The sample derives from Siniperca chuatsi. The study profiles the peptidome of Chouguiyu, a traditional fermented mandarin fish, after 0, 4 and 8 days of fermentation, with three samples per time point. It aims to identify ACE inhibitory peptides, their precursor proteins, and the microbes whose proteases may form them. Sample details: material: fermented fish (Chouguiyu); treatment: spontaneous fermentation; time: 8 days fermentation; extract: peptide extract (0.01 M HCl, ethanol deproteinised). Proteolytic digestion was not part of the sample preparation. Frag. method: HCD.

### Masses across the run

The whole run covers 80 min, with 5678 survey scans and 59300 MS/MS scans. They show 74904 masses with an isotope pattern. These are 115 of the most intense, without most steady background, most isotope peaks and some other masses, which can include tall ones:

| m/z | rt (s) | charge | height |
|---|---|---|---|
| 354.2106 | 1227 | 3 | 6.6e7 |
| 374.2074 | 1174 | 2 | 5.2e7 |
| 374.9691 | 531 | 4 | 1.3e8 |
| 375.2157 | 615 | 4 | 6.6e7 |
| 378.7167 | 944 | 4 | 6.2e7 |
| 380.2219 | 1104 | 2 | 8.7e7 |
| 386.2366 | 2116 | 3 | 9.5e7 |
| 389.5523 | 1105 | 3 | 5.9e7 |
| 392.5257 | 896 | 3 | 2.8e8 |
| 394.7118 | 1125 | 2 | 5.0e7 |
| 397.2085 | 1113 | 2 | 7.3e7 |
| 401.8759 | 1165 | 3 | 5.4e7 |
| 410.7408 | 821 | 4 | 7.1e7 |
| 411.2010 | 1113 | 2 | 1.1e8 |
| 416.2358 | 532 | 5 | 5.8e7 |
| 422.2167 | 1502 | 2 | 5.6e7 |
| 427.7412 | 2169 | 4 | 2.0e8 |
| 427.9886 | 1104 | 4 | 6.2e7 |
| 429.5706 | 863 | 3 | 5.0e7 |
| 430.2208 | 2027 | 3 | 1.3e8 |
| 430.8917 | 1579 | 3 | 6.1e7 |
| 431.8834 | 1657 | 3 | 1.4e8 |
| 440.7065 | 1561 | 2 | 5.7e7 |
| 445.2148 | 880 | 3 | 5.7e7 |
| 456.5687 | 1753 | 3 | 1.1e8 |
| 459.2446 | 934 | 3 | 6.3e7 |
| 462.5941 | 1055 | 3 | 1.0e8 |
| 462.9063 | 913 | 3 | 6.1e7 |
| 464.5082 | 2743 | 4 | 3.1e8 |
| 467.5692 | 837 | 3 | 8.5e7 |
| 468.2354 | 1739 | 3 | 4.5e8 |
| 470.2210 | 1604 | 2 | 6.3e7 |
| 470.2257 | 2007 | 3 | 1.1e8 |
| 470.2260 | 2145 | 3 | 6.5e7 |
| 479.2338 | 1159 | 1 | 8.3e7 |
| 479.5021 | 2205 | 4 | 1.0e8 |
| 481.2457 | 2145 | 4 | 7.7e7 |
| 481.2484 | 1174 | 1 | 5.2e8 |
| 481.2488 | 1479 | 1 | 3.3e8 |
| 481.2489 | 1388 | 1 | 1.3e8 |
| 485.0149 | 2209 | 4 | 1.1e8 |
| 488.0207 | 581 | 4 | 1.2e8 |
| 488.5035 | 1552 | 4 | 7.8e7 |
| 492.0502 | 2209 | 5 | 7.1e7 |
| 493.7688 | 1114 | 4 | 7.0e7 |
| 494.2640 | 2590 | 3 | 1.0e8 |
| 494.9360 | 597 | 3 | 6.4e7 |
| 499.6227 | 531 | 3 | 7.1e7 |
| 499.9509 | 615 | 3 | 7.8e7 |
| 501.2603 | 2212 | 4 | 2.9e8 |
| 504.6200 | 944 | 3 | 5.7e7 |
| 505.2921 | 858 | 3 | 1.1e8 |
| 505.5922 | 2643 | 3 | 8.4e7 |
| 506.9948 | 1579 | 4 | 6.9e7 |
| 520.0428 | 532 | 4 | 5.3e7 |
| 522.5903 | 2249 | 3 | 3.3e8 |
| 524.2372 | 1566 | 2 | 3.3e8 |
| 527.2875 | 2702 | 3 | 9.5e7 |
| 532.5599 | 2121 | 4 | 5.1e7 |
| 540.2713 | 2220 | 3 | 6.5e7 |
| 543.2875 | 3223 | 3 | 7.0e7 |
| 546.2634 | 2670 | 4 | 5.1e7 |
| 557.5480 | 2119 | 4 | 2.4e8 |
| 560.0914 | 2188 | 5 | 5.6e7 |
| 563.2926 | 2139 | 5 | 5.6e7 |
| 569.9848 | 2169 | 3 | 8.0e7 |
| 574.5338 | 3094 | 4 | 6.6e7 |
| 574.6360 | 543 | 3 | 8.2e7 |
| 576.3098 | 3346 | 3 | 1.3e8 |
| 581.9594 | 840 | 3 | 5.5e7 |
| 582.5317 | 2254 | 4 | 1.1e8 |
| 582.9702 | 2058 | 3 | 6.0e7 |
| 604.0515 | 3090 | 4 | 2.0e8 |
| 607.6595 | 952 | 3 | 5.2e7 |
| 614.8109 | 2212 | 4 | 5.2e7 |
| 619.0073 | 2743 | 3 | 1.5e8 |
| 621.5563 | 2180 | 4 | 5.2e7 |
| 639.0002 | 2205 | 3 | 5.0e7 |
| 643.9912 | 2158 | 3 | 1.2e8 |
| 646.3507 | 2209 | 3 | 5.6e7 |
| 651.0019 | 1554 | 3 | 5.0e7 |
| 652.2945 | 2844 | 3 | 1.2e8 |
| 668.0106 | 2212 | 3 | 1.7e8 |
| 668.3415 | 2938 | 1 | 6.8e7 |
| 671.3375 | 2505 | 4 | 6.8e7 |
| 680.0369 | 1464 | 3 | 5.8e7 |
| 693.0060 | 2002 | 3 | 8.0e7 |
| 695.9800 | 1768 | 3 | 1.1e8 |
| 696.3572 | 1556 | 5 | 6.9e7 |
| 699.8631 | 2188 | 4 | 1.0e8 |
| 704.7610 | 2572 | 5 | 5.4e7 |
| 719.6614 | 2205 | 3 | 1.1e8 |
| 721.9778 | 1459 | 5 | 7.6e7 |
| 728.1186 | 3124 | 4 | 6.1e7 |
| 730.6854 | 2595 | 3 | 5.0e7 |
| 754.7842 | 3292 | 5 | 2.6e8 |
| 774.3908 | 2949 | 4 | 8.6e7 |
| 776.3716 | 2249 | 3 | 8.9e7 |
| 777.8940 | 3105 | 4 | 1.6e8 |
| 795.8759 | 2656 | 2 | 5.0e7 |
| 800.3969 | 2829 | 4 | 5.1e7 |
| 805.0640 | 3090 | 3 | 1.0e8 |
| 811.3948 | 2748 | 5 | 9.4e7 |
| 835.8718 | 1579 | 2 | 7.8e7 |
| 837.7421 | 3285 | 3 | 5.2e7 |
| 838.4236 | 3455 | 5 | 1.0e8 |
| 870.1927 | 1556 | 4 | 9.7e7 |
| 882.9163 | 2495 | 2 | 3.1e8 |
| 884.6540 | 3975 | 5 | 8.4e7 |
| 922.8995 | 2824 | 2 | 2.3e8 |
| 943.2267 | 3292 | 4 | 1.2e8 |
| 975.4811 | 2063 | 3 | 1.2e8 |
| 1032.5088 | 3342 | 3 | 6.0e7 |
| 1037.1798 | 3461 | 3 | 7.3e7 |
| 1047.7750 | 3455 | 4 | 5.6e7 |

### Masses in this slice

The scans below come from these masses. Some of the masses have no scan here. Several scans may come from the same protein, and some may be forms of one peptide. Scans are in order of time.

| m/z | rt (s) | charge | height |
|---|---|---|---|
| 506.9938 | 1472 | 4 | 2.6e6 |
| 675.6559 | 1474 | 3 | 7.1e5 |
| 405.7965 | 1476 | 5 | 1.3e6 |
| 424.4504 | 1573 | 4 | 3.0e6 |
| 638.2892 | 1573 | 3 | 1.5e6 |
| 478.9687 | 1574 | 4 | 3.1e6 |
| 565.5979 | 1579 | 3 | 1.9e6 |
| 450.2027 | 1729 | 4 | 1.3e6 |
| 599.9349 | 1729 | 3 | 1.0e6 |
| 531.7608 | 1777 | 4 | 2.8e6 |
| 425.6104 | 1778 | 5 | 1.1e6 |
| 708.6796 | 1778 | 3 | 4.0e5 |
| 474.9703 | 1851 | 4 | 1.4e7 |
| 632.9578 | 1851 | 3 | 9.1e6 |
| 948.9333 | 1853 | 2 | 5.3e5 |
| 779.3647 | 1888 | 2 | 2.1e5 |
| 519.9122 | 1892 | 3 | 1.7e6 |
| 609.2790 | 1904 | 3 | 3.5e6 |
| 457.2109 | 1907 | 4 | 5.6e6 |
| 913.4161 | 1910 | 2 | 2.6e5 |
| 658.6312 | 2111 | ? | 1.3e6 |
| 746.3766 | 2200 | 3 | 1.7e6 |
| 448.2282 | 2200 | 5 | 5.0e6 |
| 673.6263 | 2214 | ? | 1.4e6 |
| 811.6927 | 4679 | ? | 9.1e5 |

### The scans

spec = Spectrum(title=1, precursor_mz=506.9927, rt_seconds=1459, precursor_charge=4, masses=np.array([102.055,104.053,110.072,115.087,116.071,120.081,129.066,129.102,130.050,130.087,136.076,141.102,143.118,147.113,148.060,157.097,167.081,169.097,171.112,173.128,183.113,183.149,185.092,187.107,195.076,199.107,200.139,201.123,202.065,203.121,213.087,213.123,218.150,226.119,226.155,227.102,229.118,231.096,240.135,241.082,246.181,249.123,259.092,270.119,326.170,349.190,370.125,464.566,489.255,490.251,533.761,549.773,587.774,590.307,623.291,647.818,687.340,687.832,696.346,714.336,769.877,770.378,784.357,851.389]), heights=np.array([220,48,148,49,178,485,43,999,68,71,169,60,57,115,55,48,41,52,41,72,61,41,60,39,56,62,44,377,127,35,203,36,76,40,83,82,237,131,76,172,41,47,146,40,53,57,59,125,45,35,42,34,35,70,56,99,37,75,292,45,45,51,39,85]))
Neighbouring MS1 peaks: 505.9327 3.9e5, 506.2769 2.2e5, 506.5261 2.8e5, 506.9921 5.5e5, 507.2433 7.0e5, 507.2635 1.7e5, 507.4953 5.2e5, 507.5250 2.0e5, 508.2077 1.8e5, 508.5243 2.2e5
What each peak is:
| m/z | ion |
|---|---|
| 102.055 | E immonium |
| 104.053 | M immonium |
| 110.072 | H immonium |
| 120.081 | F immonium |
| 129.102 | y1-H2O |
| 130.087 | y1-NH3 |
| 147.113 | y1 |
| 200.139 | y2-H2O |
| 201.123 | a2 |
| 218.150 | y2 |
| 229.118 | b2 |
| 326.170 | int PDL |
| 349.190 | y3 |
| 464.566 | y12+++ |
| 490.251 | y8++ |
| 533.761 | y9++ |
| 590.307 | y10++ |
| 647.818 | y11++ |
| 687.340 | y12-H2O++ |
| 687.832 | y12-NH3++ |
| 696.346 | y12++ |
| 714.336 | y6 |
| 769.877 | y13++ |
| 770.378 | y13++ 13C |
| 851.389 | y7 |
Call: VEEEFPDLSKHNNHMAK [secure]
Source protein: creatine kinase (C7ASM1, Siniperca chuatsi)

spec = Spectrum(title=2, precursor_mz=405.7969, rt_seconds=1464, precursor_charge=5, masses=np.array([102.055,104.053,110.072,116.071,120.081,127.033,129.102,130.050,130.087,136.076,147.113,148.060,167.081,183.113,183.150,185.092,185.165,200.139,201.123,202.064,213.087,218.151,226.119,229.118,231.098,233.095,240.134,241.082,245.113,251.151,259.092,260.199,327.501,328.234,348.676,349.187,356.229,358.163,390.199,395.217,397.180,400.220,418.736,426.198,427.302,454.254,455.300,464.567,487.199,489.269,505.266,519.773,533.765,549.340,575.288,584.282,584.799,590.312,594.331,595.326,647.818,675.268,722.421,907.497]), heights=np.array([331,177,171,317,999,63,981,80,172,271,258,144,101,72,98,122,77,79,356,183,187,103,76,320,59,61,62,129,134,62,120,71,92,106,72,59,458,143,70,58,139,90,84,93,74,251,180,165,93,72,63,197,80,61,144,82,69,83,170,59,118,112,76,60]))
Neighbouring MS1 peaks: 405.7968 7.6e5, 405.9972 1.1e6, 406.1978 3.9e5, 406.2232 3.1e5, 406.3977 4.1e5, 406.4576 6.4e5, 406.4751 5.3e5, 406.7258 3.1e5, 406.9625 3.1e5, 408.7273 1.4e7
The same neutral mass as scan 1, at another charge and at about the same time. Recurring here: scan 1's b2, y1, y2, y3, y9++, y10++, y11++ and y12+++.
What each peak is:
| m/z | ion |
|---|---|
| 102.055 | E immonium |
| 104.053 | M immonium |
| 110.072 | H immonium |
| 120.081 | F immonium |
| 129.102 | y1-H2O |
| 130.087 | y1-NH3 |
| 147.113 | y1 |
| 200.139 | y2-H2O |
| 201.123 | a2 |
| 218.151 | y2 |
| 229.118 | b2 |
| 349.187 | y3 |
| 358.163 | b3 |
| 426.198 | y7++ |
| 464.567 | y12+++ |
| 487.199 | b4 |
| 533.765 | y9++ |
| 590.312 | y10++ |
| 647.818 | y11++ |
Call: VEEEFPDLSKHNNHMAK [secure]
Source protein: creatine kinase (C7ASM1, Siniperca chuatsi)

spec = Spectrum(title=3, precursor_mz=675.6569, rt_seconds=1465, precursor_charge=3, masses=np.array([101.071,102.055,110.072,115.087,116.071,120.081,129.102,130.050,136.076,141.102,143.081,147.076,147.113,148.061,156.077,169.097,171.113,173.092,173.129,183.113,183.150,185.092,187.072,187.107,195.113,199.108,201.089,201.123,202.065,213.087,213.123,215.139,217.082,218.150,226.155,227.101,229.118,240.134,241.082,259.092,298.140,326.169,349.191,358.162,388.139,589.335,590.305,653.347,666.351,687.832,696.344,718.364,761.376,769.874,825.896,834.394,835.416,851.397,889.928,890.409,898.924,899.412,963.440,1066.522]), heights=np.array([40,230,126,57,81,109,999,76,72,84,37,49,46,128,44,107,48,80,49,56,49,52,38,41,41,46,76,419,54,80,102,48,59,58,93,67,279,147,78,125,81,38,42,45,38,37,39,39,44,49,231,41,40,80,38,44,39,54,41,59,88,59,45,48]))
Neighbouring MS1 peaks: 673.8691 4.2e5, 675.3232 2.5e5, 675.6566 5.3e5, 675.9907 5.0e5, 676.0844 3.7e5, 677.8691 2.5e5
The same neutral mass as scan 2, in a different charge state and at about the same time. Recurring here: scan 2's b2, b3, y1, y2, y3 and y10++.
What each peak is:
| m/z | ion |
|---|---|
| 102.055 | E immonium |
| 110.072 | H immonium |
| 120.081 | F immonium |
| 129.102 | y1-H2O |
| 147.113 | y1 |
| 201.123 | a2 |
| 218.150 | y2 |
| 229.118 | b2 |
| 326.169 | int PDL |
| 349.191 | y3 |
| 358.162 | b3 |
| 590.305 | y10++ |
| 687.832 | y12-NH3++ |
| 696.344 | y12++ |
| 761.376 | y13-NH3++ |
| 769.874 | y13++ |
| 825.896 | y14-NH3++ |
| 834.394 | y14++ |
| 851.397 | y7 |
| 889.928 | y15-H2O++ |
| 890.409 | y15-NH3++ |
| 898.924 | y15++ |
| 963.440 | y16++ |
| 1066.522 | y9 |
Call: VEEEFPDLSKHNNHMAK [secure]
Source protein: creatine kinase (C7ASM1, Siniperca chuatsi)

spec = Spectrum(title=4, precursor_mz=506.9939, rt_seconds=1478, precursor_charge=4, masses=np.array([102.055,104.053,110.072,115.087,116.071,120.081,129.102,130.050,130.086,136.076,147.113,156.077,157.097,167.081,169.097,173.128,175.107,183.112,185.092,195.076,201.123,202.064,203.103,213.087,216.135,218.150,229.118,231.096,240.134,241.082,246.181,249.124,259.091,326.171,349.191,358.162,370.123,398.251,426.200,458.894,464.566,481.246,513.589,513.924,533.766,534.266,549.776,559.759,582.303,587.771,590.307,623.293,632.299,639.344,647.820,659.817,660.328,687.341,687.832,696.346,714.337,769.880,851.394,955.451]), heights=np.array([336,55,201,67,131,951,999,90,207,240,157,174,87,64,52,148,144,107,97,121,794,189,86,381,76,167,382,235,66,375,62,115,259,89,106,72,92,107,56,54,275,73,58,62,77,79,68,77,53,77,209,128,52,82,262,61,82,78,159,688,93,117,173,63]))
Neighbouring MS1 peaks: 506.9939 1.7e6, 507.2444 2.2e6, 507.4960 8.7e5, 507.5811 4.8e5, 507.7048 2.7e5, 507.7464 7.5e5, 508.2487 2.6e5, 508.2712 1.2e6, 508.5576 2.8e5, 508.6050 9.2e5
The same neutral mass as scan 2, in a different charge state and at about the same time. Recurring here: scan 2's y1, y2, y3, y7++, y9++, y10++, y11++ and y12+++.
What each peak is:
| m/z | ion |
|---|---|
| 102.055 | E immonium |
| 104.053 | M immonium |
| 110.072 | H immonium |
| 120.081 | F immonium |
| 129.102 | y1-H2O |
| 130.086 | y1-NH3 |
| 147.113 | y1 |
| 185.092 | int PD-CO |
| 201.123 | a2 |
| 213.087 | int PD |
| 216.135 | int SK |
| 218.150 | y2 |
| 229.118 | b2 |
| 231.096 | int EE-CO |
| 241.082 | int EE-H2O |
| 259.091 | int EE |
| 326.171 | int PDL |
| 349.191 | y3 |
| 358.162 | b3 |
| 426.200 | y7++ |
| 464.566 | y12+++ |
| 513.589 | y13+++ |
| 513.924 | y13+++ 13C |
| 533.766 | y9++ |
| 534.266 | y9++ 13C |
| 590.307 | y10++ |
| 647.820 | y11++ |
| 687.341 | y12-H2O++ |
| 687.832 | y12-NH3++ |
| 696.346 | y12++ |
| 714.337 | y6 |
| 769.880 | y13++ |
| 851.394 | y7 |
Call: VEEEFPDLSKHNNHMAK [secure]
Source protein: creatine kinase (C7ASM1, Siniperca chuatsi)

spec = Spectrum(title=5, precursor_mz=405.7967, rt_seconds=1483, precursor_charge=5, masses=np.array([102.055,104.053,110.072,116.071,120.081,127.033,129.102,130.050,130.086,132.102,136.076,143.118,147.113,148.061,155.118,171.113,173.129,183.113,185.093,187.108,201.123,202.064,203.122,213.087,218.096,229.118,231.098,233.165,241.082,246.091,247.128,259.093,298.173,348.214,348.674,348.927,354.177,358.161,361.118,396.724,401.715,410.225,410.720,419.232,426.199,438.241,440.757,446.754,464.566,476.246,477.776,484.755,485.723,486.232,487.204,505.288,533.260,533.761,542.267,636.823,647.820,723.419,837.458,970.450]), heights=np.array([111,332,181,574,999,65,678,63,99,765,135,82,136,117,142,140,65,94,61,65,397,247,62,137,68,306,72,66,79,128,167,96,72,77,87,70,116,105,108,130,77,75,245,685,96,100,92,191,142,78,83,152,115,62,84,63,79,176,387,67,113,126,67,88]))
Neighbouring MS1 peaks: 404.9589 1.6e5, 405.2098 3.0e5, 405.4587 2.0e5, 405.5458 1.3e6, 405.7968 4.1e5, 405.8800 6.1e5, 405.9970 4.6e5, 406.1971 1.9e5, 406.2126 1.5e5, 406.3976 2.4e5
The same neutral mass as scan 4, in a different charge state and at about the same time. The peaks in common include that scan's b2, b3, y1, y7++, y9++, y11++ and y12+++.
What each peak is:
| m/z | ion |
|---|---|
| 102.055 | E immonium |
| 104.053 | M immonium |
| 110.072 | H immonium |
| 120.081 | F immonium |
| 129.102 | y1-H2O |
| 130.086 | y1-NH3 |
| 147.113 | y1 |
| 201.123 | a2 |
| 229.118 | b2 |
| 358.161 | b3 |
| 426.199 | y7++ |
| 464.566 | y12+++ |
| 487.204 | b4 |
| 533.761 | y9++ |
| 647.820 | y11++ |
Call: VEEEFPDLSKHNNHMAK [secure]
Source protein: creatine kinase (C7ASM1, Siniperca chuatsi)

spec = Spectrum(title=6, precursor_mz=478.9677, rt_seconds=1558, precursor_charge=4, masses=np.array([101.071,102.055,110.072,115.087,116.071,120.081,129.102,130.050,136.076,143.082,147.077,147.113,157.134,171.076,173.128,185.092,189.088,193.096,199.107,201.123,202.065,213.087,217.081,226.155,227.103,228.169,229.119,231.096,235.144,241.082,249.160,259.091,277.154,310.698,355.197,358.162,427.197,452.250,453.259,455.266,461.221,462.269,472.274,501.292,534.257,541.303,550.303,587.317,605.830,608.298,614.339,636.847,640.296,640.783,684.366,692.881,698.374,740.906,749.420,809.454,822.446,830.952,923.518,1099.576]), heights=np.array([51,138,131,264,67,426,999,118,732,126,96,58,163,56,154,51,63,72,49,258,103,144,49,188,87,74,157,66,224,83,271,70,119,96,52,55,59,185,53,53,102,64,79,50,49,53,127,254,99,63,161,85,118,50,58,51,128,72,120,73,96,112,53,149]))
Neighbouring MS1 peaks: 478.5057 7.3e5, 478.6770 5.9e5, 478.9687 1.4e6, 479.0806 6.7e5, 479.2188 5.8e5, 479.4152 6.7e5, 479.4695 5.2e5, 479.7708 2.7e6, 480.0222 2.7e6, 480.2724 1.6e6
Compared with scan 1, this peptide measures about 112.10 Da lighter. Recurring here: scan 1's b2. Moved by the same mass, divided by the ion's charge: that scan's y10++ to 534.257 (y9++ here), y12++ to 640.296 (y11++ here), y12+++ to 427.197 (y11+++ here).
What each peak is:
| m/z | ion |
|---|---|
| 102.055 | E immonium |
| 110.072 | H immonium |
| 120.081 | F immonium |
| 201.123 | a2 |
| 229.119 | b2 |
| 358.162 | b3 |
| 427.197 | y11+++ |
| 534.257 | y9++ |
| 608.298 | y11-CH4SO++ |
| 640.296 | y11++ |
Call: VEEEFPDLSKHNNHM[Oxidation]A [probable]
Source protein: creatine kinase (C7ASM1, Siniperca chuatsi)

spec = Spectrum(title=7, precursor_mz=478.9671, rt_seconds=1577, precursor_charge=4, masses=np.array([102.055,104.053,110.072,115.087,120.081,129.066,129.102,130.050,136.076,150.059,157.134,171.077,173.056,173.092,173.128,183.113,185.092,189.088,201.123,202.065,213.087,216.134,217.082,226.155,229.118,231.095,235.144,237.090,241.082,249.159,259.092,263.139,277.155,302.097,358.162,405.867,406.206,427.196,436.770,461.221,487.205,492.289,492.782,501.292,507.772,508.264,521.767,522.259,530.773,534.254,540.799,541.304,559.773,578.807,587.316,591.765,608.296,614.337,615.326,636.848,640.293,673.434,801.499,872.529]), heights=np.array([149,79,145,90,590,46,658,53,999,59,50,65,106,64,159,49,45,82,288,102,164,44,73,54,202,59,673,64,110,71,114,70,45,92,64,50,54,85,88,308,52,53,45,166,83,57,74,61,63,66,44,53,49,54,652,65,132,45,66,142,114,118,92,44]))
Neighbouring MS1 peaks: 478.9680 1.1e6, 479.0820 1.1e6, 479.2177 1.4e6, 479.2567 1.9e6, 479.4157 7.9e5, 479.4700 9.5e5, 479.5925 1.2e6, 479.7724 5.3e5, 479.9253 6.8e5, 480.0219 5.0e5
The same precursor as scan 6 and at about the same time. The peaks in common include that scan's b2, b3, y9++, y11++ and y11+++.
What each peak is:
| m/z | ion |
|---|---|
| 102.055 | E immonium |
| 104.053 | M immonium |
| 110.072 | H immonium |
| 120.081 | F immonium |
| 173.092 | y2-CH4SO |
| 201.123 | a2 |
| 229.118 | b2 |
| 237.090 | y2 |
| 358.162 | b3 |
| 427.196 | y11+++ |
| 487.205 | b4 |
| 534.254 | y9++ |
| 559.773 | y10-CH4SO++ |
| 591.765 | y10++ |
| 608.296 | y11-CH4SO++ |
| 640.293 | y11++ |
Call: VEEEFPDLSKHNNHM[Oxidation]A [probable]
Source protein: creatine kinase (C7ASM1, Siniperca chuatsi)

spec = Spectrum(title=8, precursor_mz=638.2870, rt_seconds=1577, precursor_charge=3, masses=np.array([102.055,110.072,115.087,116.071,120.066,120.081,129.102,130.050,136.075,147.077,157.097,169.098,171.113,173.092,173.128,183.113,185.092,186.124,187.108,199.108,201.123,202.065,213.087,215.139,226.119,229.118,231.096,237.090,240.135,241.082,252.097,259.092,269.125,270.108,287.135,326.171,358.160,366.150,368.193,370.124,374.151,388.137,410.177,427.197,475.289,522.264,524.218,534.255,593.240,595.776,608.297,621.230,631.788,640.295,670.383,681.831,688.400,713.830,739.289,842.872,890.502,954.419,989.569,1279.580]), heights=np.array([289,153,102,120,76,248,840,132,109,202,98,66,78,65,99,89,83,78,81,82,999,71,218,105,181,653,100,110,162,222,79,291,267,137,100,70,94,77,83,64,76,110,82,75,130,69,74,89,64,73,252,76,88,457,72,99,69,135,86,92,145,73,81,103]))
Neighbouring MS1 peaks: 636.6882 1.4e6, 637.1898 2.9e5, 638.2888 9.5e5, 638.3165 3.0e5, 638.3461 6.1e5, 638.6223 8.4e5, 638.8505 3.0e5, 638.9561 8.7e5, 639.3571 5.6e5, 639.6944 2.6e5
Same neutral mass as scan 7, in a different charge state and at about the same time. The peaks in common include scan 7's b2, b3, y2, y9++ and y11++.
What each peak is:
| m/z | ion |
|---|---|
| 102.055 | E immonium |
| 110.072 | H immonium |
| 120.081 | F immonium |
| 173.092 | y2-CH4SO |
| 201.123 | a2 |
| 229.118 | b2 |
| 237.090 | y2 |
| 326.171 | int PDL |
| 358.160 | b3 |
| 366.150 | int HNN |
| 370.124 | int EEE-H2O |
| 374.151 | y3 |
| 388.137 | int EEE |
| 534.255 | y9++ |
| 608.297 | y11-CH4SO++ |
| 631.788 | y11-NH3++ |
| 640.295 | y11++ |
| 681.831 | y12-CH4SO++ |
| 713.830 | y12++ |
| 739.289 | y6 |
| 842.872 | y14++ |
| 954.419 | y8 |
| 1279.580 | y11 |
Call: VEEEFPDLSKHNNHM[Oxidation]A [secure]
Source protein: creatine kinase (C7ASM1, Siniperca chuatsi)

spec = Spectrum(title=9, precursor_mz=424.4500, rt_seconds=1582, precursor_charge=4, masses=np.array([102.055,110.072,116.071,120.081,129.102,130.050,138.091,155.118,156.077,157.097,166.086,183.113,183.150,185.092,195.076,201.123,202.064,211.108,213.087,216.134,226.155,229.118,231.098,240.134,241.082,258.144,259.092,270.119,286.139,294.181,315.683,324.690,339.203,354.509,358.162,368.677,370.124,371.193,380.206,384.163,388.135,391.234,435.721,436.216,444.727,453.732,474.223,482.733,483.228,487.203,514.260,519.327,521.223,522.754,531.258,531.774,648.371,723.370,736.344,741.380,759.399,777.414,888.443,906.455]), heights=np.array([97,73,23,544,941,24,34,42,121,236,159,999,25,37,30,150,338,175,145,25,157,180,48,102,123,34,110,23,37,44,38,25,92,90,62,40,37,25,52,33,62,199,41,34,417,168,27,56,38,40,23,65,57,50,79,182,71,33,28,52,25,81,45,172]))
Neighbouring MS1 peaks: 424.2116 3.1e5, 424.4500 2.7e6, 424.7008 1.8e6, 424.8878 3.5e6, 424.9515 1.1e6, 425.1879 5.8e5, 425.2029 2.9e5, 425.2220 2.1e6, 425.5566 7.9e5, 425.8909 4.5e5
Compared with scan 1, this peptide measures about 330.17 Da lighter. The peaks in common include that scan's b2. Moved by the same mass, divided by the ion's charge: that scan's y6 to 384.163 (y3 here), y7 to 521.223 (y4 here), y9++ to 368.677 (y6++ here), y11++ to 482.733 (y8++ here), y12++ to 531.258 (y9++ here).
What each peak is:
| m/z | ion |
|---|---|
| 102.055 | E immonium |
| 110.072 | H immonium |
| 120.081 | F immonium |
| 156.077 | y1 |
| 201.123 | a2 |
| 211.108 | b2-H2O |
| 229.118 | b2 |
| 270.119 | y2 |
| 354.509 | y9+++ |
| 358.162 | b3 |
| 368.677 | y6++ |
| 370.124 | int EEE-H2O |
| 380.206 | int KHN |
| 384.163 | y3 |
| 388.135 | int EEE |
| 474.223 | y8-NH3++ |
| 482.733 | y8++ |
| 487.203 | b4 |
| 521.223 | y4 |
| 531.258 | y9++ |
| 736.344 | y6 |
Call: VEEEFPDLSKHNNH [secure]
Source protein: creatine kinase (C7ASM1, Siniperca chuatsi)

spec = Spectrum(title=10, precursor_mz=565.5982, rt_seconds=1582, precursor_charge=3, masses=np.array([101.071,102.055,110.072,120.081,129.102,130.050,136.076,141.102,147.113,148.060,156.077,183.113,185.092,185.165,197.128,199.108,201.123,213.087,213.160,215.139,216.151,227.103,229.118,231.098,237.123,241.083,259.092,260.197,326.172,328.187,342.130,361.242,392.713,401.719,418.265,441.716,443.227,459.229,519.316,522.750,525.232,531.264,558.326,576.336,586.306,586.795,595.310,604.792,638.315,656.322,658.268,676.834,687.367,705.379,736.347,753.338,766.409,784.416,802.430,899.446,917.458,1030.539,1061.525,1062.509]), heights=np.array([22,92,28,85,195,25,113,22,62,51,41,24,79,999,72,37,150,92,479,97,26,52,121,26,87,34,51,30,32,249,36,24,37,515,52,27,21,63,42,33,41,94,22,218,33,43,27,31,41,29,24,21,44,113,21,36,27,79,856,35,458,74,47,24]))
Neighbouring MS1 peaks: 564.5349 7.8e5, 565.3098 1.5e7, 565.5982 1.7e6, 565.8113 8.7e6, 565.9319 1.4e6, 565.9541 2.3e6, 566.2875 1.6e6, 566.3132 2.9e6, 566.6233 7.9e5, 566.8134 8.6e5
The same neutral mass as scan 9, in a different charge state and at about the same time. Recurring here: that scan's b2, y1, y6 and y9++.
What each peak is:
| m/z | ion |
|---|---|
| 102.055 | E immonium |
| 110.072 | H immonium |
| 120.081 | F immonium |
| 156.077 | y1 |
| 201.123 | a2 |
| 229.118 | b2 |
| 522.750 | y9-NH3++ |
| 531.264 | y9++ |
| 604.792 | y10++ |
| 656.322 | b11++ |
| 736.347 | y6 |
| 1061.525 | y9 |
Call: VEEEFPDLSKHNNH [probable]
Source protein: creatine kinase (C7ASM1, Siniperca chuatsi)

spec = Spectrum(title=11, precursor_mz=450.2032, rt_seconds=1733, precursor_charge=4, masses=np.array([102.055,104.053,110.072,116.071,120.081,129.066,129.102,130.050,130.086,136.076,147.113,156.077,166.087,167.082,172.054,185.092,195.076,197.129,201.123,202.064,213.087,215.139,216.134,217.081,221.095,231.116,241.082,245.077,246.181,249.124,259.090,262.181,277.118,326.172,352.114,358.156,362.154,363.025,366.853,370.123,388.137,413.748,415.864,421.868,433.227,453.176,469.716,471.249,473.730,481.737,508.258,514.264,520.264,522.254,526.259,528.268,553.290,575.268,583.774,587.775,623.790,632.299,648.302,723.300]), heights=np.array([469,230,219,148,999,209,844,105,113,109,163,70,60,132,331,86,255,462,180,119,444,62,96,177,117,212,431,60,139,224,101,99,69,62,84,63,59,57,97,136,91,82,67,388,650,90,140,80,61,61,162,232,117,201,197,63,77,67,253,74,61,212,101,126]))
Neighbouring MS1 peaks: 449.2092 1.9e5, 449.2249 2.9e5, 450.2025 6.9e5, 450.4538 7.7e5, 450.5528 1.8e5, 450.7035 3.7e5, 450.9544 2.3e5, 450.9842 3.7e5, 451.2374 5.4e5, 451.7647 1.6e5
What each peak is:
| m/z | ion |
|---|---|
| 102.055 | a1 |
| 104.053 | M immonium |
| 110.072 | H immonium |
| 120.081 | F immonium |
| 221.095 | y2 |
| 241.082 | b2-H2O |
| 259.090 | b2 |
| 326.172 | int PDL |
| 358.156 | y3 |
| 362.154 | y6++ |
| 370.123 | b3-H2O |
| 388.137 | b3 |
| 421.868 | y11+++ |
| 469.716 | y8++ |
| 526.259 | y9++ |
| 575.268 | y10-NH3++ |
| 583.774 | y10++ |
| 623.790 | y11-NH3++ |
| 632.299 | y11++ |
| 723.300 | y6 |
Call: EEEFPDLSKHNNHMA [secure]
Source protein: creatine kinase (C7ASM1, Siniperca chuatsi)

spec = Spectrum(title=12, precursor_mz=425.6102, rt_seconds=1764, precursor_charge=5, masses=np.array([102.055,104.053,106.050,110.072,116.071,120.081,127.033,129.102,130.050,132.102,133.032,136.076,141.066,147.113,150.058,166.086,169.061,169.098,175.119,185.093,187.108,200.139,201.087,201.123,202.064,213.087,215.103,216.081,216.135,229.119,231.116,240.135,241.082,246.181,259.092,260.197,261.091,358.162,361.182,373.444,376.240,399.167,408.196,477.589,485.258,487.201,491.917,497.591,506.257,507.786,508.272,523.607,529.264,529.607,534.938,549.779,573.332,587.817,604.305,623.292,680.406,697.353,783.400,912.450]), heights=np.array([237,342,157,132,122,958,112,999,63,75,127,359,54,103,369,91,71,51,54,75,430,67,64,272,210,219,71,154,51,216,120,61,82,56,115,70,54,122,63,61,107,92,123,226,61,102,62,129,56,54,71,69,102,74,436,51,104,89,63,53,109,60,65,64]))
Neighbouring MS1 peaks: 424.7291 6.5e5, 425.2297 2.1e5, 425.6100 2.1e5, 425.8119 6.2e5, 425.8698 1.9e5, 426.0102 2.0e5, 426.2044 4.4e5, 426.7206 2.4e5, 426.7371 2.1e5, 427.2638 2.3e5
Relative to scan 3, this peptide measures about 99.07 Da heavier. Recurring here: that scan's b2 and b3. Moved by the same mass: that scan's y1 to 246.181 (y2 here).
What each peak is:
| m/z | ion |
|---|---|
| 102.055 | E immonium |
| 104.053 | M immonium |
| 110.072 | H immonium |
| 120.081 | F immonium |
| 201.123 | a2 |
| 229.119 | b2 |
| 246.181 | y2 |
| 358.162 | b3 |
| 487.201 | b4 |
| 497.591 | y13+++ |
| 697.353 | y12++ |
Call: VEEEFPDLSKHNNHMAKV [probable]
Source protein: creatine kinase (C7ASM1, Siniperca chuatsi)

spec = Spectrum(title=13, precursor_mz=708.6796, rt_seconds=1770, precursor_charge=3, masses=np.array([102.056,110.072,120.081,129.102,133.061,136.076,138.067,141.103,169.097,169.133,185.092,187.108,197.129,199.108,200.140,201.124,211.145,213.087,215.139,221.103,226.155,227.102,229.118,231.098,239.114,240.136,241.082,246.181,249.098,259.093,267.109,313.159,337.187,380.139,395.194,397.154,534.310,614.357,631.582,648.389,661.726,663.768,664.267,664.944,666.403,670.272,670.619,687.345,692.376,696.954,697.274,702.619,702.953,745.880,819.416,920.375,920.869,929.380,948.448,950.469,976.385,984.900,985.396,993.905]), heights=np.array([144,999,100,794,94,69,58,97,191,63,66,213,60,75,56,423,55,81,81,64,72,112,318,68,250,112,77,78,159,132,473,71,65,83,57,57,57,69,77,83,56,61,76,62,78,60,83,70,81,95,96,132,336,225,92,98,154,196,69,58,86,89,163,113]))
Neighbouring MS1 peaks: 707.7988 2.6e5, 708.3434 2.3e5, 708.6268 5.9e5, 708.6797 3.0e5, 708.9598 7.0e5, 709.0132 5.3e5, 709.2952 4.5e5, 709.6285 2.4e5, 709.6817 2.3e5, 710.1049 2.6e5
Compared with scan 3, the neutral mass is about 99.07 Da heavier. Recurring here: scan 3's b2. Moved by the same mass, divided by the ion's charge: that scan's y1 to 246.181 (y2 here), y7 to 950.469 (y8 here), y12++ to 745.880 (y13++ here), y13++ to 819.416 (y14++ here).
What each peak is:
| m/z | ion |
|---|---|
| 102.056 | E immonium |
| 110.072 | H immonium |
| 120.081 | F immonium |
| 201.124 | a2 |
| 229.118 | b2 |
| 246.181 | y2 |
| 745.880 | y13++ |
| 819.416 | y14++ |
| 950.469 | y8 |
Call: VEEEFPDLSKHNNHMAKV [probable]
Source protein: creatine kinase (C7ASM1, Siniperca chuatsi)

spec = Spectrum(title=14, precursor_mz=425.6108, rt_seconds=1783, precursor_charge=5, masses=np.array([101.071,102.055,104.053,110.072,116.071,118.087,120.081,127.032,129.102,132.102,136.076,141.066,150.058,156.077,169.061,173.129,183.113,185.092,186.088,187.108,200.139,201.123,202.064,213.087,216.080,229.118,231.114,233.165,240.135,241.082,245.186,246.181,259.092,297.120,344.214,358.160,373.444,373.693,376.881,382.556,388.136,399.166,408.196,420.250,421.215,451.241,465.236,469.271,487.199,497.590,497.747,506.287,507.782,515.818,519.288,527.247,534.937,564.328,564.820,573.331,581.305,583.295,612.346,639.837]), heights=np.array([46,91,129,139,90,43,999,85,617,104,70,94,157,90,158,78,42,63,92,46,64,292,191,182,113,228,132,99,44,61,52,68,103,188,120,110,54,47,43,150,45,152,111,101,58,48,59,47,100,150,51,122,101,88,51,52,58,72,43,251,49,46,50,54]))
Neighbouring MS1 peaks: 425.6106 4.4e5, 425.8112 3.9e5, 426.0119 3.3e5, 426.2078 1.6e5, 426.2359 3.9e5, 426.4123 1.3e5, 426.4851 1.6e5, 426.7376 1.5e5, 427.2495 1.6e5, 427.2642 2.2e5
The same precursor as scan 12 and at about the same time. Recurring here: that scan's b2, b3, b4, y2 and y13+++.
What each peak is:
| m/z | ion |
|---|---|
| 102.055 | E immonium |
| 104.053 | M immonium |
| 110.072 | H immonium |
| 118.087 | y1 |
| 120.081 | F immonium |
| 201.123 | a2 |
| 229.118 | b2 |
| 246.181 | y2 |
| 358.160 | b3 |
| 388.136 | int EEE |
| 465.236 | y12+++ |
| 487.199 | b4 |
| 497.590 | y13+++ |
| 583.295 | y10++ |
| 639.837 | y11++ |
Call: VEEEFPDLSKHNNHMAKV [secure]
Source protein: creatine kinase (C7ASM1, Siniperca chuatsi)

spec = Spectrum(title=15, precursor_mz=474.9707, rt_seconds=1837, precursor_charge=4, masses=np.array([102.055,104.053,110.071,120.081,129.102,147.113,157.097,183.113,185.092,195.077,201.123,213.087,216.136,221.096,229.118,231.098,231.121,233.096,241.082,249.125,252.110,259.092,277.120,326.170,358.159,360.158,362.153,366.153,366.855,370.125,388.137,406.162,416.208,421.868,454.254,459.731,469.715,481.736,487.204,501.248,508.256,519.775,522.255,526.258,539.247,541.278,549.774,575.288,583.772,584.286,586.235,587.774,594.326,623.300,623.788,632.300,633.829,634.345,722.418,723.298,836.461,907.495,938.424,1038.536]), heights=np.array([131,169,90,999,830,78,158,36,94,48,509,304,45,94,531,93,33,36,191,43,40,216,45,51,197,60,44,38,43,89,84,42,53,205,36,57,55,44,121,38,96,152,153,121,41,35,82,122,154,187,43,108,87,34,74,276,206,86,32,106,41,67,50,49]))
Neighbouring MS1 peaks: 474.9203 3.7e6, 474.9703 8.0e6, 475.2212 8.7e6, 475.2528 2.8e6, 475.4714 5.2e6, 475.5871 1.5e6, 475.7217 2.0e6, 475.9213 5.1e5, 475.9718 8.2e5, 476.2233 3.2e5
Relative to scan 8, this peptide measures about 15.99 Da lighter. Shared peaks include scan 8's b2 and b3. Shifted by that mass, divided by the ion's charge: scan 8's y6 to 723.298, y8 to 938.424, y9++ to 526.258, y11++ to 632.300.
What each peak is:
| m/z | ion |
|---|---|
| 102.055 | E immonium |
| 104.053 | M immonium |
| 110.071 | H immonium |
| 120.081 | F immonium |
| 185.092 | int PD-CO |
| 201.123 | a2 |
| 213.087 | int PD |
| 216.136 | int SK |
| 221.096 | y2 |
| 229.118 | b2 |
| 231.098 | int EE-CO |
| 241.082 | int EE-H2O |
| 249.125 | int EF-CO |
| 252.110 | int HN |
| 259.092 | int EE |
| 277.120 | int EF |
| 326.170 | int PDL |
| 358.159 | b3 |
| 362.153 | y6++ |
| 366.153 | int HNN |
| 370.125 | int EEE-H2O |
| 388.137 | int EEE |
| 406.162 | int EEF |
| 421.868 | y11+++ |
| 469.715 | y8++ |
| 487.204 | b4 |
| 526.258 | y9++ |
| 583.772 | y10++ |
| 586.235 | y5 |
| 623.788 | y11-NH3++ |
| 632.300 | y11++ |
| 723.298 | y6 |
| 938.424 | y8 |
Call: VEEEFPDLSKHNNHMA [secure]
Source protein: creatine kinase (C7ASM1, Siniperca chuatsi)

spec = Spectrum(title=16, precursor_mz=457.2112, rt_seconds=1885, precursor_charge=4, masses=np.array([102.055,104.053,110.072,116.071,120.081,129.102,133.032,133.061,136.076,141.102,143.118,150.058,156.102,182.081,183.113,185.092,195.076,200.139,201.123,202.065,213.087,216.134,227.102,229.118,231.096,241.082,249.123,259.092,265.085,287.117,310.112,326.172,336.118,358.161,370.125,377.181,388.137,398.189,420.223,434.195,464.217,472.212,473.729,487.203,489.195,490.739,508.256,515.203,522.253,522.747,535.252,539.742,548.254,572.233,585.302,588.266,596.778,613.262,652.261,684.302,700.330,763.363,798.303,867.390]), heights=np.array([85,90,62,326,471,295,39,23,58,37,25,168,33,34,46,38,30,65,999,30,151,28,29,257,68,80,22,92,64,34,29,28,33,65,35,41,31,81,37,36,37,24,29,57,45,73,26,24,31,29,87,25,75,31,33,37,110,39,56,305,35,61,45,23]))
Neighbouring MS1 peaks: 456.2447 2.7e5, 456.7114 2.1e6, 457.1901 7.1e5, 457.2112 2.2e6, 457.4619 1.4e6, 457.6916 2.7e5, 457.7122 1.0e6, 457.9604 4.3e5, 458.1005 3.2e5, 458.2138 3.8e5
Against scan 15, this peptide measures about 71.04 Da lighter. Recurring here: that scan's b2, b3 and b4. Shifted by that mass, divided by the ion's charge: that scan's y2 to 150.058 (y1 here), y5 to 515.203 (y4 here), y6 to 652.261 (y5 here), y8 to 867.390 (y7 here), y8++ to 434.195 (y7++ here).
What each peak is:
| m/z | ion |
|---|---|
| 102.055 | E immonium |
| 104.053 | M immonium |
| 110.072 | H immonium |
| 120.081 | F immonium |
| 150.058 | y1 |
| 185.092 | int PD-CO |
| 201.123 | a2 |
| 213.087 | int PD |
| 216.134 | int SK |
| 229.118 | b2 |
| 231.096 | int EE-CO |
| 241.082 | int EE-H2O |
| 259.092 | int EE |
| 287.117 | y2 |
| 326.172 | int PDL |
| 358.161 | b3 |
| 370.125 | int EEE-H2O |
| 388.137 | int EEE |
| 398.189 | y10+++ |
| 434.195 | y7++ |
| 487.203 | b4 |
| 489.195 | int EFPD |
| 490.739 | y8++ |
| 515.203 | y4 |
| 539.742 | y9-NH3++ |
| 548.254 | y9++ |
| 588.266 | y10-NH3++ |
| 596.778 | y10++ |
| 652.261 | y5 |
| 867.390 | y7 |
Call: VEEEFPDLSKHNNHM [secure]
Source protein: creatine kinase (C7ASM1, Siniperca chuatsi)

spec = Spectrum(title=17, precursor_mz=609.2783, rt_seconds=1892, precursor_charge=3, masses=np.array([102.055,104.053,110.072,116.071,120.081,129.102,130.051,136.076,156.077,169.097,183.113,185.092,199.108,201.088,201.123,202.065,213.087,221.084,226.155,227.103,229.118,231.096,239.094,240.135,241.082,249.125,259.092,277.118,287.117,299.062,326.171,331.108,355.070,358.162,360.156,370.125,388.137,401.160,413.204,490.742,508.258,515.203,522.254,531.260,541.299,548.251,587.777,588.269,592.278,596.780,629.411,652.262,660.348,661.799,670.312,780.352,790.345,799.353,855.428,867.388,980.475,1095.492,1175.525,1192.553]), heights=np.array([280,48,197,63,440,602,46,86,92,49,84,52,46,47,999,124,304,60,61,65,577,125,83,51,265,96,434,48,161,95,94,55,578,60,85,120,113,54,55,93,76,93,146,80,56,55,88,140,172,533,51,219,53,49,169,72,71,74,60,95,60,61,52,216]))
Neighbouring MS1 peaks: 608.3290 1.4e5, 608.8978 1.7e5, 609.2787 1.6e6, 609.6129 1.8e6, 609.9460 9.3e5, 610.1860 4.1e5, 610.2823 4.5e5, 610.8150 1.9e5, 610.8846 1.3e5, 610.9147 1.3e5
The same neutral mass as scan 16, in a different charge state and at about the same time. Shared peaks include that scan's b3, y2, y4, y5, y7, y8++, y9++ and y10++.
What each peak is:
| m/z | ion |
|---|---|
| 102.055 | E immonium |
| 104.053 | M immonium |
| 110.072 | H immonium |
| 120.081 | F immonium |
| 185.092 | int PD-CO |
| 201.123 | a2 |
| 213.087 | int PD |
| 229.118 | b2 |
| 231.096 | int EE-CO |
| 241.082 | int EE-H2O |
| 249.125 | int EF-CO |
| 259.092 | int EE |
| 277.118 | int EF |
| 287.117 | y2 |
| 326.171 | int PDL |
| 358.162 | b3 |
| 360.156 | int FPD |
| 370.125 | int EEE-H2O |
| 388.137 | int EEE |
| 401.160 | y3 |
| 413.204 | int PDLS |
| 490.742 | y8++ |
| 515.203 | y4 |
| 541.299 | int PDLSK |
| 548.251 | y9++ |
| 587.777 | b10++ |
| 588.269 | y10-NH3++ |
| 596.780 | y10++ |
| 652.262 | y5 |
| 661.799 | y11-NH3++ |
| 670.312 | y11++ |
| 780.352 | y6 |
| 790.345 | y13-H2O++ |
| 799.353 | y13++ |
| 867.388 | y7 |
| 980.475 | y8 |
| 1095.492 | y9 |
| 1175.525 | y10-NH3 |
| 1192.553 | y10 |
Call: VEEEFPDLSKHNNHM [secure]
Source protein: creatine kinase (C7ASM1, Siniperca chuatsi)

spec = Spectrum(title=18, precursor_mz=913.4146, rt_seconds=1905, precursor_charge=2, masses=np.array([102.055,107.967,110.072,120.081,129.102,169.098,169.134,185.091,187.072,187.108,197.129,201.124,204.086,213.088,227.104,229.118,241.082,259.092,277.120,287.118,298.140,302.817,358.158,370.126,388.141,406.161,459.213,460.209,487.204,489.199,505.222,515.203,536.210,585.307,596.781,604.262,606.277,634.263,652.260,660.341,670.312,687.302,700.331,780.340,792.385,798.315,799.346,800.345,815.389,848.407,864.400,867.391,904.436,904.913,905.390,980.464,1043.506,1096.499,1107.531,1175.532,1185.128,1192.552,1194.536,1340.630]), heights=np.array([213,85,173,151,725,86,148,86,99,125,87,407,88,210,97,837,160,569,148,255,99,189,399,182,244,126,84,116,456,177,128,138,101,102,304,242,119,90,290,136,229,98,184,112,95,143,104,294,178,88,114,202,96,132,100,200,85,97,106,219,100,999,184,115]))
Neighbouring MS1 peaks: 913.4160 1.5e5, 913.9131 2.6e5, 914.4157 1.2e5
Same neutral mass as scan 16, in a different charge state and at about the same time. The peaks in common include scan 16's b2, b3, b4, y2, y4, y5, y7 and y10++.
What each peak is:
| m/z | ion |
|---|---|
| 102.055 | E immonium |
| 110.072 | H immonium |
| 120.081 | F immonium |
| 185.091 | int PD-CO |
| 201.124 | a2 |
| 213.088 | int PD |
| 229.118 | b2 |
| 241.082 | int EE-H2O |
| 259.092 | int EE |
| 277.120 | int EF |
| 287.118 | y2 |
| 358.158 | b3 |
| 406.161 | int EEF |
| 487.204 | b4 |
| 489.199 | int EFPD |
| 515.203 | y4 |
| 596.781 | y10++ |
| 606.277 | a5 |
| 634.263 | b5 |
| 652.260 | y5 |
| 670.312 | y11++ |
| 799.346 | y13++ |
| 867.391 | y7 |
| 904.913 | precursor-NH3++ |
| 980.464 | y8 |
| 1175.532 | y10-NH3 |
| 1192.552 | y10 |
Call: VEEEFPDLSKHNNHM [secure]
Source protein: creatine kinase (C7ASM1, Siniperca chuatsi)

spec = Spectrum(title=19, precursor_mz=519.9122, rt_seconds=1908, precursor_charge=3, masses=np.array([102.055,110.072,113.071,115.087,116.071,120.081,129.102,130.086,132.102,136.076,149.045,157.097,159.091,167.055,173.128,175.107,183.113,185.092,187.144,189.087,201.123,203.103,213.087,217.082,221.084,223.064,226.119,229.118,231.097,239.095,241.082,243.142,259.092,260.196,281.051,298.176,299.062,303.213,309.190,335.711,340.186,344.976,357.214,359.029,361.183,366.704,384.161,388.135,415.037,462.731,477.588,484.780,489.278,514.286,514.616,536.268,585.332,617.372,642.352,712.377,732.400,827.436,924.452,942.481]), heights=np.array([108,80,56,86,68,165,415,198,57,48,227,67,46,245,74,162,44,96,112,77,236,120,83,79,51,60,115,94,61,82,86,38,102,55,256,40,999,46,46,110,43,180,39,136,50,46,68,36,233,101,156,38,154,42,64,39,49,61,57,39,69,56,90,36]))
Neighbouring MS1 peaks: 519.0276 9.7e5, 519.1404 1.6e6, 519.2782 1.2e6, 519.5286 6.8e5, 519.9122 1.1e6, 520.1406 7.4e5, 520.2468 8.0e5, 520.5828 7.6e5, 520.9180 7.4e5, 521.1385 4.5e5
Compared with scan 9, this peptide measures about 137.06 Da lighter. Shared peaks include scan 9's b2. Shifted by that mass, divided by the ion's charge: scan 9's y4 to 384.161 (y3 here), y9++ to 462.731 (y8++ here).
What each peak is:
| m/z | ion |
|---|---|
| 102.055 | E immonium |
| 110.072 | H immonium |
| 120.081 | F immonium |
| 201.123 | a2 |
| 229.118 | b2 |
| 384.161 | y3 |
| 462.731 | y8++ |
| 536.268 | y9++ |
| 712.377 | y6 |
| 924.452 | y8 |
Call: VEEEFPDLSKHNN [probable]
Source protein: creatine kinase (C7ASM1, Siniperca chuatsi)
Another precursor seems to contribute: WRKNIEDKADRK/3 at m/z 520.29, with y2 303.213, y4 489.278, y5 617.372, y6 732.400, b7 942.481

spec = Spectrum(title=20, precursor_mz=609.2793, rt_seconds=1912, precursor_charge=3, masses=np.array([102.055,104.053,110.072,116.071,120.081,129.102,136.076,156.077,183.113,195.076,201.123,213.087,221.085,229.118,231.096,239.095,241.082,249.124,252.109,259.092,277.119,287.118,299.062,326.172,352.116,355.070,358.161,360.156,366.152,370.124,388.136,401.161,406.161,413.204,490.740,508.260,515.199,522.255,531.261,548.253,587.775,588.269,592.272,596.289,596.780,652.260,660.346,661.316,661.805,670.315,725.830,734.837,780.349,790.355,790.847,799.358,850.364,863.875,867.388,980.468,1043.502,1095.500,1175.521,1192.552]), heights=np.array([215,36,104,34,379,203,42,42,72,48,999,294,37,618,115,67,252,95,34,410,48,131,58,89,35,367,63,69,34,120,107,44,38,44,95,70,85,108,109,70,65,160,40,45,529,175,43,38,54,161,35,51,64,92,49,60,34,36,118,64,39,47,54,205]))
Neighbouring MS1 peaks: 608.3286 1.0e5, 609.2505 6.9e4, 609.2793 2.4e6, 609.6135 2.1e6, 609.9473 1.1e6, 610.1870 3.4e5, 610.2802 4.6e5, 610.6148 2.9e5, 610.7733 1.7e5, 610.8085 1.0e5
Same neutral mass as scan 16, at another charge and at about the same time. The peaks in common include scan 16's b3, y2, y4, y5, y7, y8++, y9++ and y10++.
What each peak is:
| m/z | ion |
|---|---|
| 102.055 | E immonium |
| 104.053 | M immonium |
| 110.072 | H immonium |
| 120.081 | F immonium |
| 201.123 | a2 |
| 213.087 | int PD |
| 229.118 | b2 |
| 231.096 | int EE-CO |
| 241.082 | int EE-H2O |
| 249.124 | int EF-CO |
| 252.109 | int HN |
| 259.092 | int EE |
| 277.119 | int EF |
| 287.118 | y2 |
| 326.172 | int PDL |
| 358.161 | b3 |
| 360.156 | int FPD |
| 366.152 | int HNN |
| 370.124 | int EEE-H2O |
| 388.136 | int EEE |
| 401.161 | y3 |
| 406.161 | int EEF |
| 413.204 | int PDLS |
| 490.740 | y8++ |
| 515.199 | y4 |
| 548.253 | y9++ |
| 588.269 | y10-NH3++ |
| 596.780 | y10++ |
| 652.260 | y5 |
| 661.316 | y11-H2O++ |
| 661.805 | y11-NH3++ |
| 670.315 | y11++ |
| 725.830 | y12-H2O++ |
| 734.837 | y12++ |
| 780.349 | y6 |
| 790.355 | y13-H2O++ |
| 790.847 | y13-NH3++ |
| 799.358 | y13++ |
| 850.364 | y7-NH3 |
| 863.875 | y14++ |
| 867.388 | y7 |
| 980.468 | y8 |
| 1095.500 | y9 |
| 1175.521 | y10-NH3 |
| 1192.552 | y10 |
Call: VEEEFPDLSKHNNHM [secure]
Source protein: creatine kinase (C7ASM1, Siniperca chuatsi)

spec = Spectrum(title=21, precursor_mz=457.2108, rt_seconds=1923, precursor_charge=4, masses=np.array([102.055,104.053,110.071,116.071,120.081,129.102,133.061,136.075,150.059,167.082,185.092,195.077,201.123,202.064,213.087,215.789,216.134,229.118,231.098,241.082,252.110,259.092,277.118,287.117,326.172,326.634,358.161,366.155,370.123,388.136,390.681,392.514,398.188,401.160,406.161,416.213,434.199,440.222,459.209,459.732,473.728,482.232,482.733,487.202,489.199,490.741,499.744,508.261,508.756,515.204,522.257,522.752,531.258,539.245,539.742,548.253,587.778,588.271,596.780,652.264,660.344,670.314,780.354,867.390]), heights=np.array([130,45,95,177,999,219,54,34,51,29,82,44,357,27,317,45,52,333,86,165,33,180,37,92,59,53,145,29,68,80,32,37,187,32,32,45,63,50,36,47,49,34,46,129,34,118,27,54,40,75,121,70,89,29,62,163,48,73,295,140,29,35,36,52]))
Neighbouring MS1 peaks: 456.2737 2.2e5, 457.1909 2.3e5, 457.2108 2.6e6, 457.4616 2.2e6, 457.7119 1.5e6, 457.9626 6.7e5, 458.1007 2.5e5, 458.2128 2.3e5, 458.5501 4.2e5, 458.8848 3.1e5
Same neutral mass as scan 18, at another charge and at about the same time. Recurring here: scan 18's b3, b4, y2, y4, y5, y7, y10++ and y11++.
What each peak is:
| m/z | ion |
|---|---|
| 102.055 | E immonium |
| 104.053 | M immonium |
| 110.071 | H immonium |
| 120.081 | F immonium |
| 150.059 | y1 |
| 185.092 | int PD-CO |
| 201.123 | a2 |
| 213.087 | int PD |
| 216.134 | int SK |
| 229.118 | b2 |
| 231.098 | int EE-CO |
| 241.082 | int EE-H2O |
| 252.110 | int HN |
| 259.092 | int EE |
| 277.118 | int EF |
| 287.117 | y2 |
| 326.172 | int PDL |
| 326.634 | y5++ |
| 358.161 | b3 |
| 366.155 | int HNN |
| 370.123 | int EEE-H2O |
| 388.136 | int EEE |
| 390.681 | y6++ |
| 398.188 | y10+++ |
| 401.160 | y3 |
| 406.161 | int EEF |
| 434.199 | y7++ |
| 459.209 | a4 |
| 482.232 | y8-NH3++ |
| 487.202 | b4 |
| 489.199 | int EFPD |
| 490.741 | y8++ |
| 515.204 | y4 |
| 539.245 | y9-H2O++ |
| 539.742 | y9-NH3++ |
| 548.253 | y9++ |
| 588.271 | y10-NH3++ |
| 596.780 | y10++ |
| 652.264 | y5 |
| 670.314 | y11++ |
| 780.354 | y6 |
| 867.390 | y7 |
Call: VEEEFPDLSKHNNHM [secure]
Source protein: creatine kinase (C7ASM1, Siniperca chuatsi)

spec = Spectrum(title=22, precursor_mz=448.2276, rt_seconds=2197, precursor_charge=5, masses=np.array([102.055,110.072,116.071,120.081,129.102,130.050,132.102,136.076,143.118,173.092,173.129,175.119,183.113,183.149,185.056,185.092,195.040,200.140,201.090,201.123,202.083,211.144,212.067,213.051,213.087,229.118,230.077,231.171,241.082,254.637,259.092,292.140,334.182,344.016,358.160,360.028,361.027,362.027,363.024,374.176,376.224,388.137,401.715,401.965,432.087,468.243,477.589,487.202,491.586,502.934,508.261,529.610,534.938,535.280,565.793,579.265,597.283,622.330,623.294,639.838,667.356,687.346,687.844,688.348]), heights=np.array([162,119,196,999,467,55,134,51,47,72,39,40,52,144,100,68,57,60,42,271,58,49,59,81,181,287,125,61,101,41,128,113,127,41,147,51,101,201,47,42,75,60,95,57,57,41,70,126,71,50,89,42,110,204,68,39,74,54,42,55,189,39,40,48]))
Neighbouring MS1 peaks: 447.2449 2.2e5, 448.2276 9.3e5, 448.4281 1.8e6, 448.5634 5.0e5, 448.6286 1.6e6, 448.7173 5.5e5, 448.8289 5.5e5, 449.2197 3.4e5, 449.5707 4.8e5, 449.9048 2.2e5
Relative to scan 14, this peptide measures about 113.08 Da heavier. Shared peaks include scan 14's b2, b3 and b4. Shifted by that mass, divided by the ion's charge: that scan's y1 to 231.171 (y2 here), y10++ to 639.838 (y11++ here), y12+++ to 502.934 (y13+++ here), y13+++ to 535.280 (y14+++ here).
What each peak is:
| m/z | ion |
|---|---|
| 102.055 | E immonium |
| 110.072 | H immonium |
| 120.081 | F immonium |
| 132.102 | y1 |
| 201.123 | a2 |
| 229.118 | b2 |
| 231.171 | y2 |
| 358.160 | b3 |
| 388.137 | int EEE |
| 487.202 | b4 |
| 502.934 | y13+++ |
| 535.280 | y14+++ |
| 579.265 | b10-NH3++ |
| 639.838 | y11++ |
Call: VEEEFPDLSKHNNHMAKVL [probable]
Source protein: creatine kinase (C7ASM1, Siniperca chuatsi)

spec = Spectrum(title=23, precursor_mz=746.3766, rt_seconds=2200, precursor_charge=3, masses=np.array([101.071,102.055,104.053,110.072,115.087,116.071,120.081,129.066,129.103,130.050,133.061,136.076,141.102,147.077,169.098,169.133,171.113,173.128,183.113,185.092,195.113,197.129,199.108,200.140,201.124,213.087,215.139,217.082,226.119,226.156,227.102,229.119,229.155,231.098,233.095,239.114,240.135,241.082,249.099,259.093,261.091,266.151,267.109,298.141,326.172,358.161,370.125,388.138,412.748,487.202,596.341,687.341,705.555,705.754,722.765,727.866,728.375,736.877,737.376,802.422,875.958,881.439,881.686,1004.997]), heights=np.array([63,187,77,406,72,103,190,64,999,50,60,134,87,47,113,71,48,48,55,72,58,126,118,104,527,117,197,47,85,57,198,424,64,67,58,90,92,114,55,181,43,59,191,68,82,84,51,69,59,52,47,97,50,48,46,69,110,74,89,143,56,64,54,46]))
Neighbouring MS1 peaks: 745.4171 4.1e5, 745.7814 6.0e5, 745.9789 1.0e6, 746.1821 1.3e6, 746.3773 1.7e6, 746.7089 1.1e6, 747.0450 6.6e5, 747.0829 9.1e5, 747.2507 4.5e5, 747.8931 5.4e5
The same neutral mass as scan 22, in a different charge state and at about the same time. Shared peaks include that scan's b2, b3 and b4.
What each peak is:
| m/z | ion |
|---|---|
| 102.055 | E immonium |
| 104.053 | M immonium |
| 110.072 | H immonium |
| 120.081 | F immonium |
| 201.124 | a2 |
| 229.119 | b2 |
| 326.172 | int PDL |
| 358.161 | b3 |
| 370.125 | int EEE-H2O |
| 388.138 | int EEE |
| 487.202 | b4 |
| 802.422 | y14++ |
| 875.958 | y15++ |
| 1004.997 | y17++ |
Call: VEEEFPDLSKHNNHMAKVL [uncertain]
Source protein: creatine kinase (C7ASM1, Siniperca chuatsi), if the peptide is right

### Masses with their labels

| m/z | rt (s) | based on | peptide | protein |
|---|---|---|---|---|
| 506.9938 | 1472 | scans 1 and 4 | VEEEFPDLSKHNNHMAK | creatine kinase (C7ASM1) |
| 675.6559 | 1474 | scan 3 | VEEEFPDLSKHNNHMAK | creatine kinase (C7ASM1) |
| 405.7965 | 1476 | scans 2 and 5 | VEEEFPDLSKHNNHMAK | creatine kinase (C7ASM1) |
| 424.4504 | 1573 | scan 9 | VEEEFPDLSKHNNH | creatine kinase (C7ASM1) |
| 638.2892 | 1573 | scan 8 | VEEEFPDLSKHNNHM[Oxidation]A | creatine kinase (C7ASM1) |
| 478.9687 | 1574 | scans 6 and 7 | VEEEFPDLSKHNNHM[Oxidation]A | creatine kinase (C7ASM1) |
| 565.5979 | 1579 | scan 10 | VEEEFPDLSKHNNH | creatine kinase (C7ASM1) |
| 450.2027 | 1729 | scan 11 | EEEFPDLSKHNNHMA | creatine kinase (C7ASM1) |
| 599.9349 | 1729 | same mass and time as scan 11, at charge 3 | EEEFPDLSKHNNHMA | creatine kinase (C7ASM1) |
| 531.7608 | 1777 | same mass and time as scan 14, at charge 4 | VEEEFPDLSKHNNHMAKV | creatine kinase (C7ASM1) |
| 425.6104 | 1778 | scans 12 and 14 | VEEEFPDLSKHNNHMAKV | creatine kinase (C7ASM1) |
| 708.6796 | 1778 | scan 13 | VEEEFPDLSKHNNHMAKV | creatine kinase (C7ASM1) |
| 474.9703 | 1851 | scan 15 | VEEEFPDLSKHNNHMA | creatine kinase (C7ASM1) |
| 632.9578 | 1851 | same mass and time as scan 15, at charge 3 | VEEEFPDLSKHNNHMA | creatine kinase (C7ASM1) |
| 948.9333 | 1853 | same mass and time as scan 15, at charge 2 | VEEEFPDLSKHNNHMA | creatine kinase (C7ASM1) |
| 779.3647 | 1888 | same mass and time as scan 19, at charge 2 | VEEEFPDLSKHNN | creatine kinase (C7ASM1) |
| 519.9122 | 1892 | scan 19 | VEEEFPDLSKHNN | creatine kinase (C7ASM1) |
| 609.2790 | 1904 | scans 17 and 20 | VEEEFPDLSKHNNHM | creatine kinase (C7ASM1) |
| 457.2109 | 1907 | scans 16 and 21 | VEEEFPDLSKHNNHM | creatine kinase (C7ASM1) |
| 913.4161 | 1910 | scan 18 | VEEEFPDLSKHNNHM | creatine kinase (C7ASM1) |
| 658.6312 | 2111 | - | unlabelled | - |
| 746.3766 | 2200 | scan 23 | VEEEFPDLSKHNNHMAKVL (uncertain) | creatine kinase (C7ASM1), if the peptide is right |
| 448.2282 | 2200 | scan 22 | VEEEFPDLSKHNNHMAKVL | creatine kinase (C7ASM1) |
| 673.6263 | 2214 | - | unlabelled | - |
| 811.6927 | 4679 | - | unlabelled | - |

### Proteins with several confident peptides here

- Scans 1, 2, 3, 4, 5, 6, 7, 8, 9, 10, 11, 12, 13, 14, 15, 16, 17, 18, 19, 20, 21 and 22: 8 peptides of creatine kinase (C7ASM1, Siniperca chuatsi). These scans cover residues 16-34 of its 381 residues. Scan 23 may belong here too.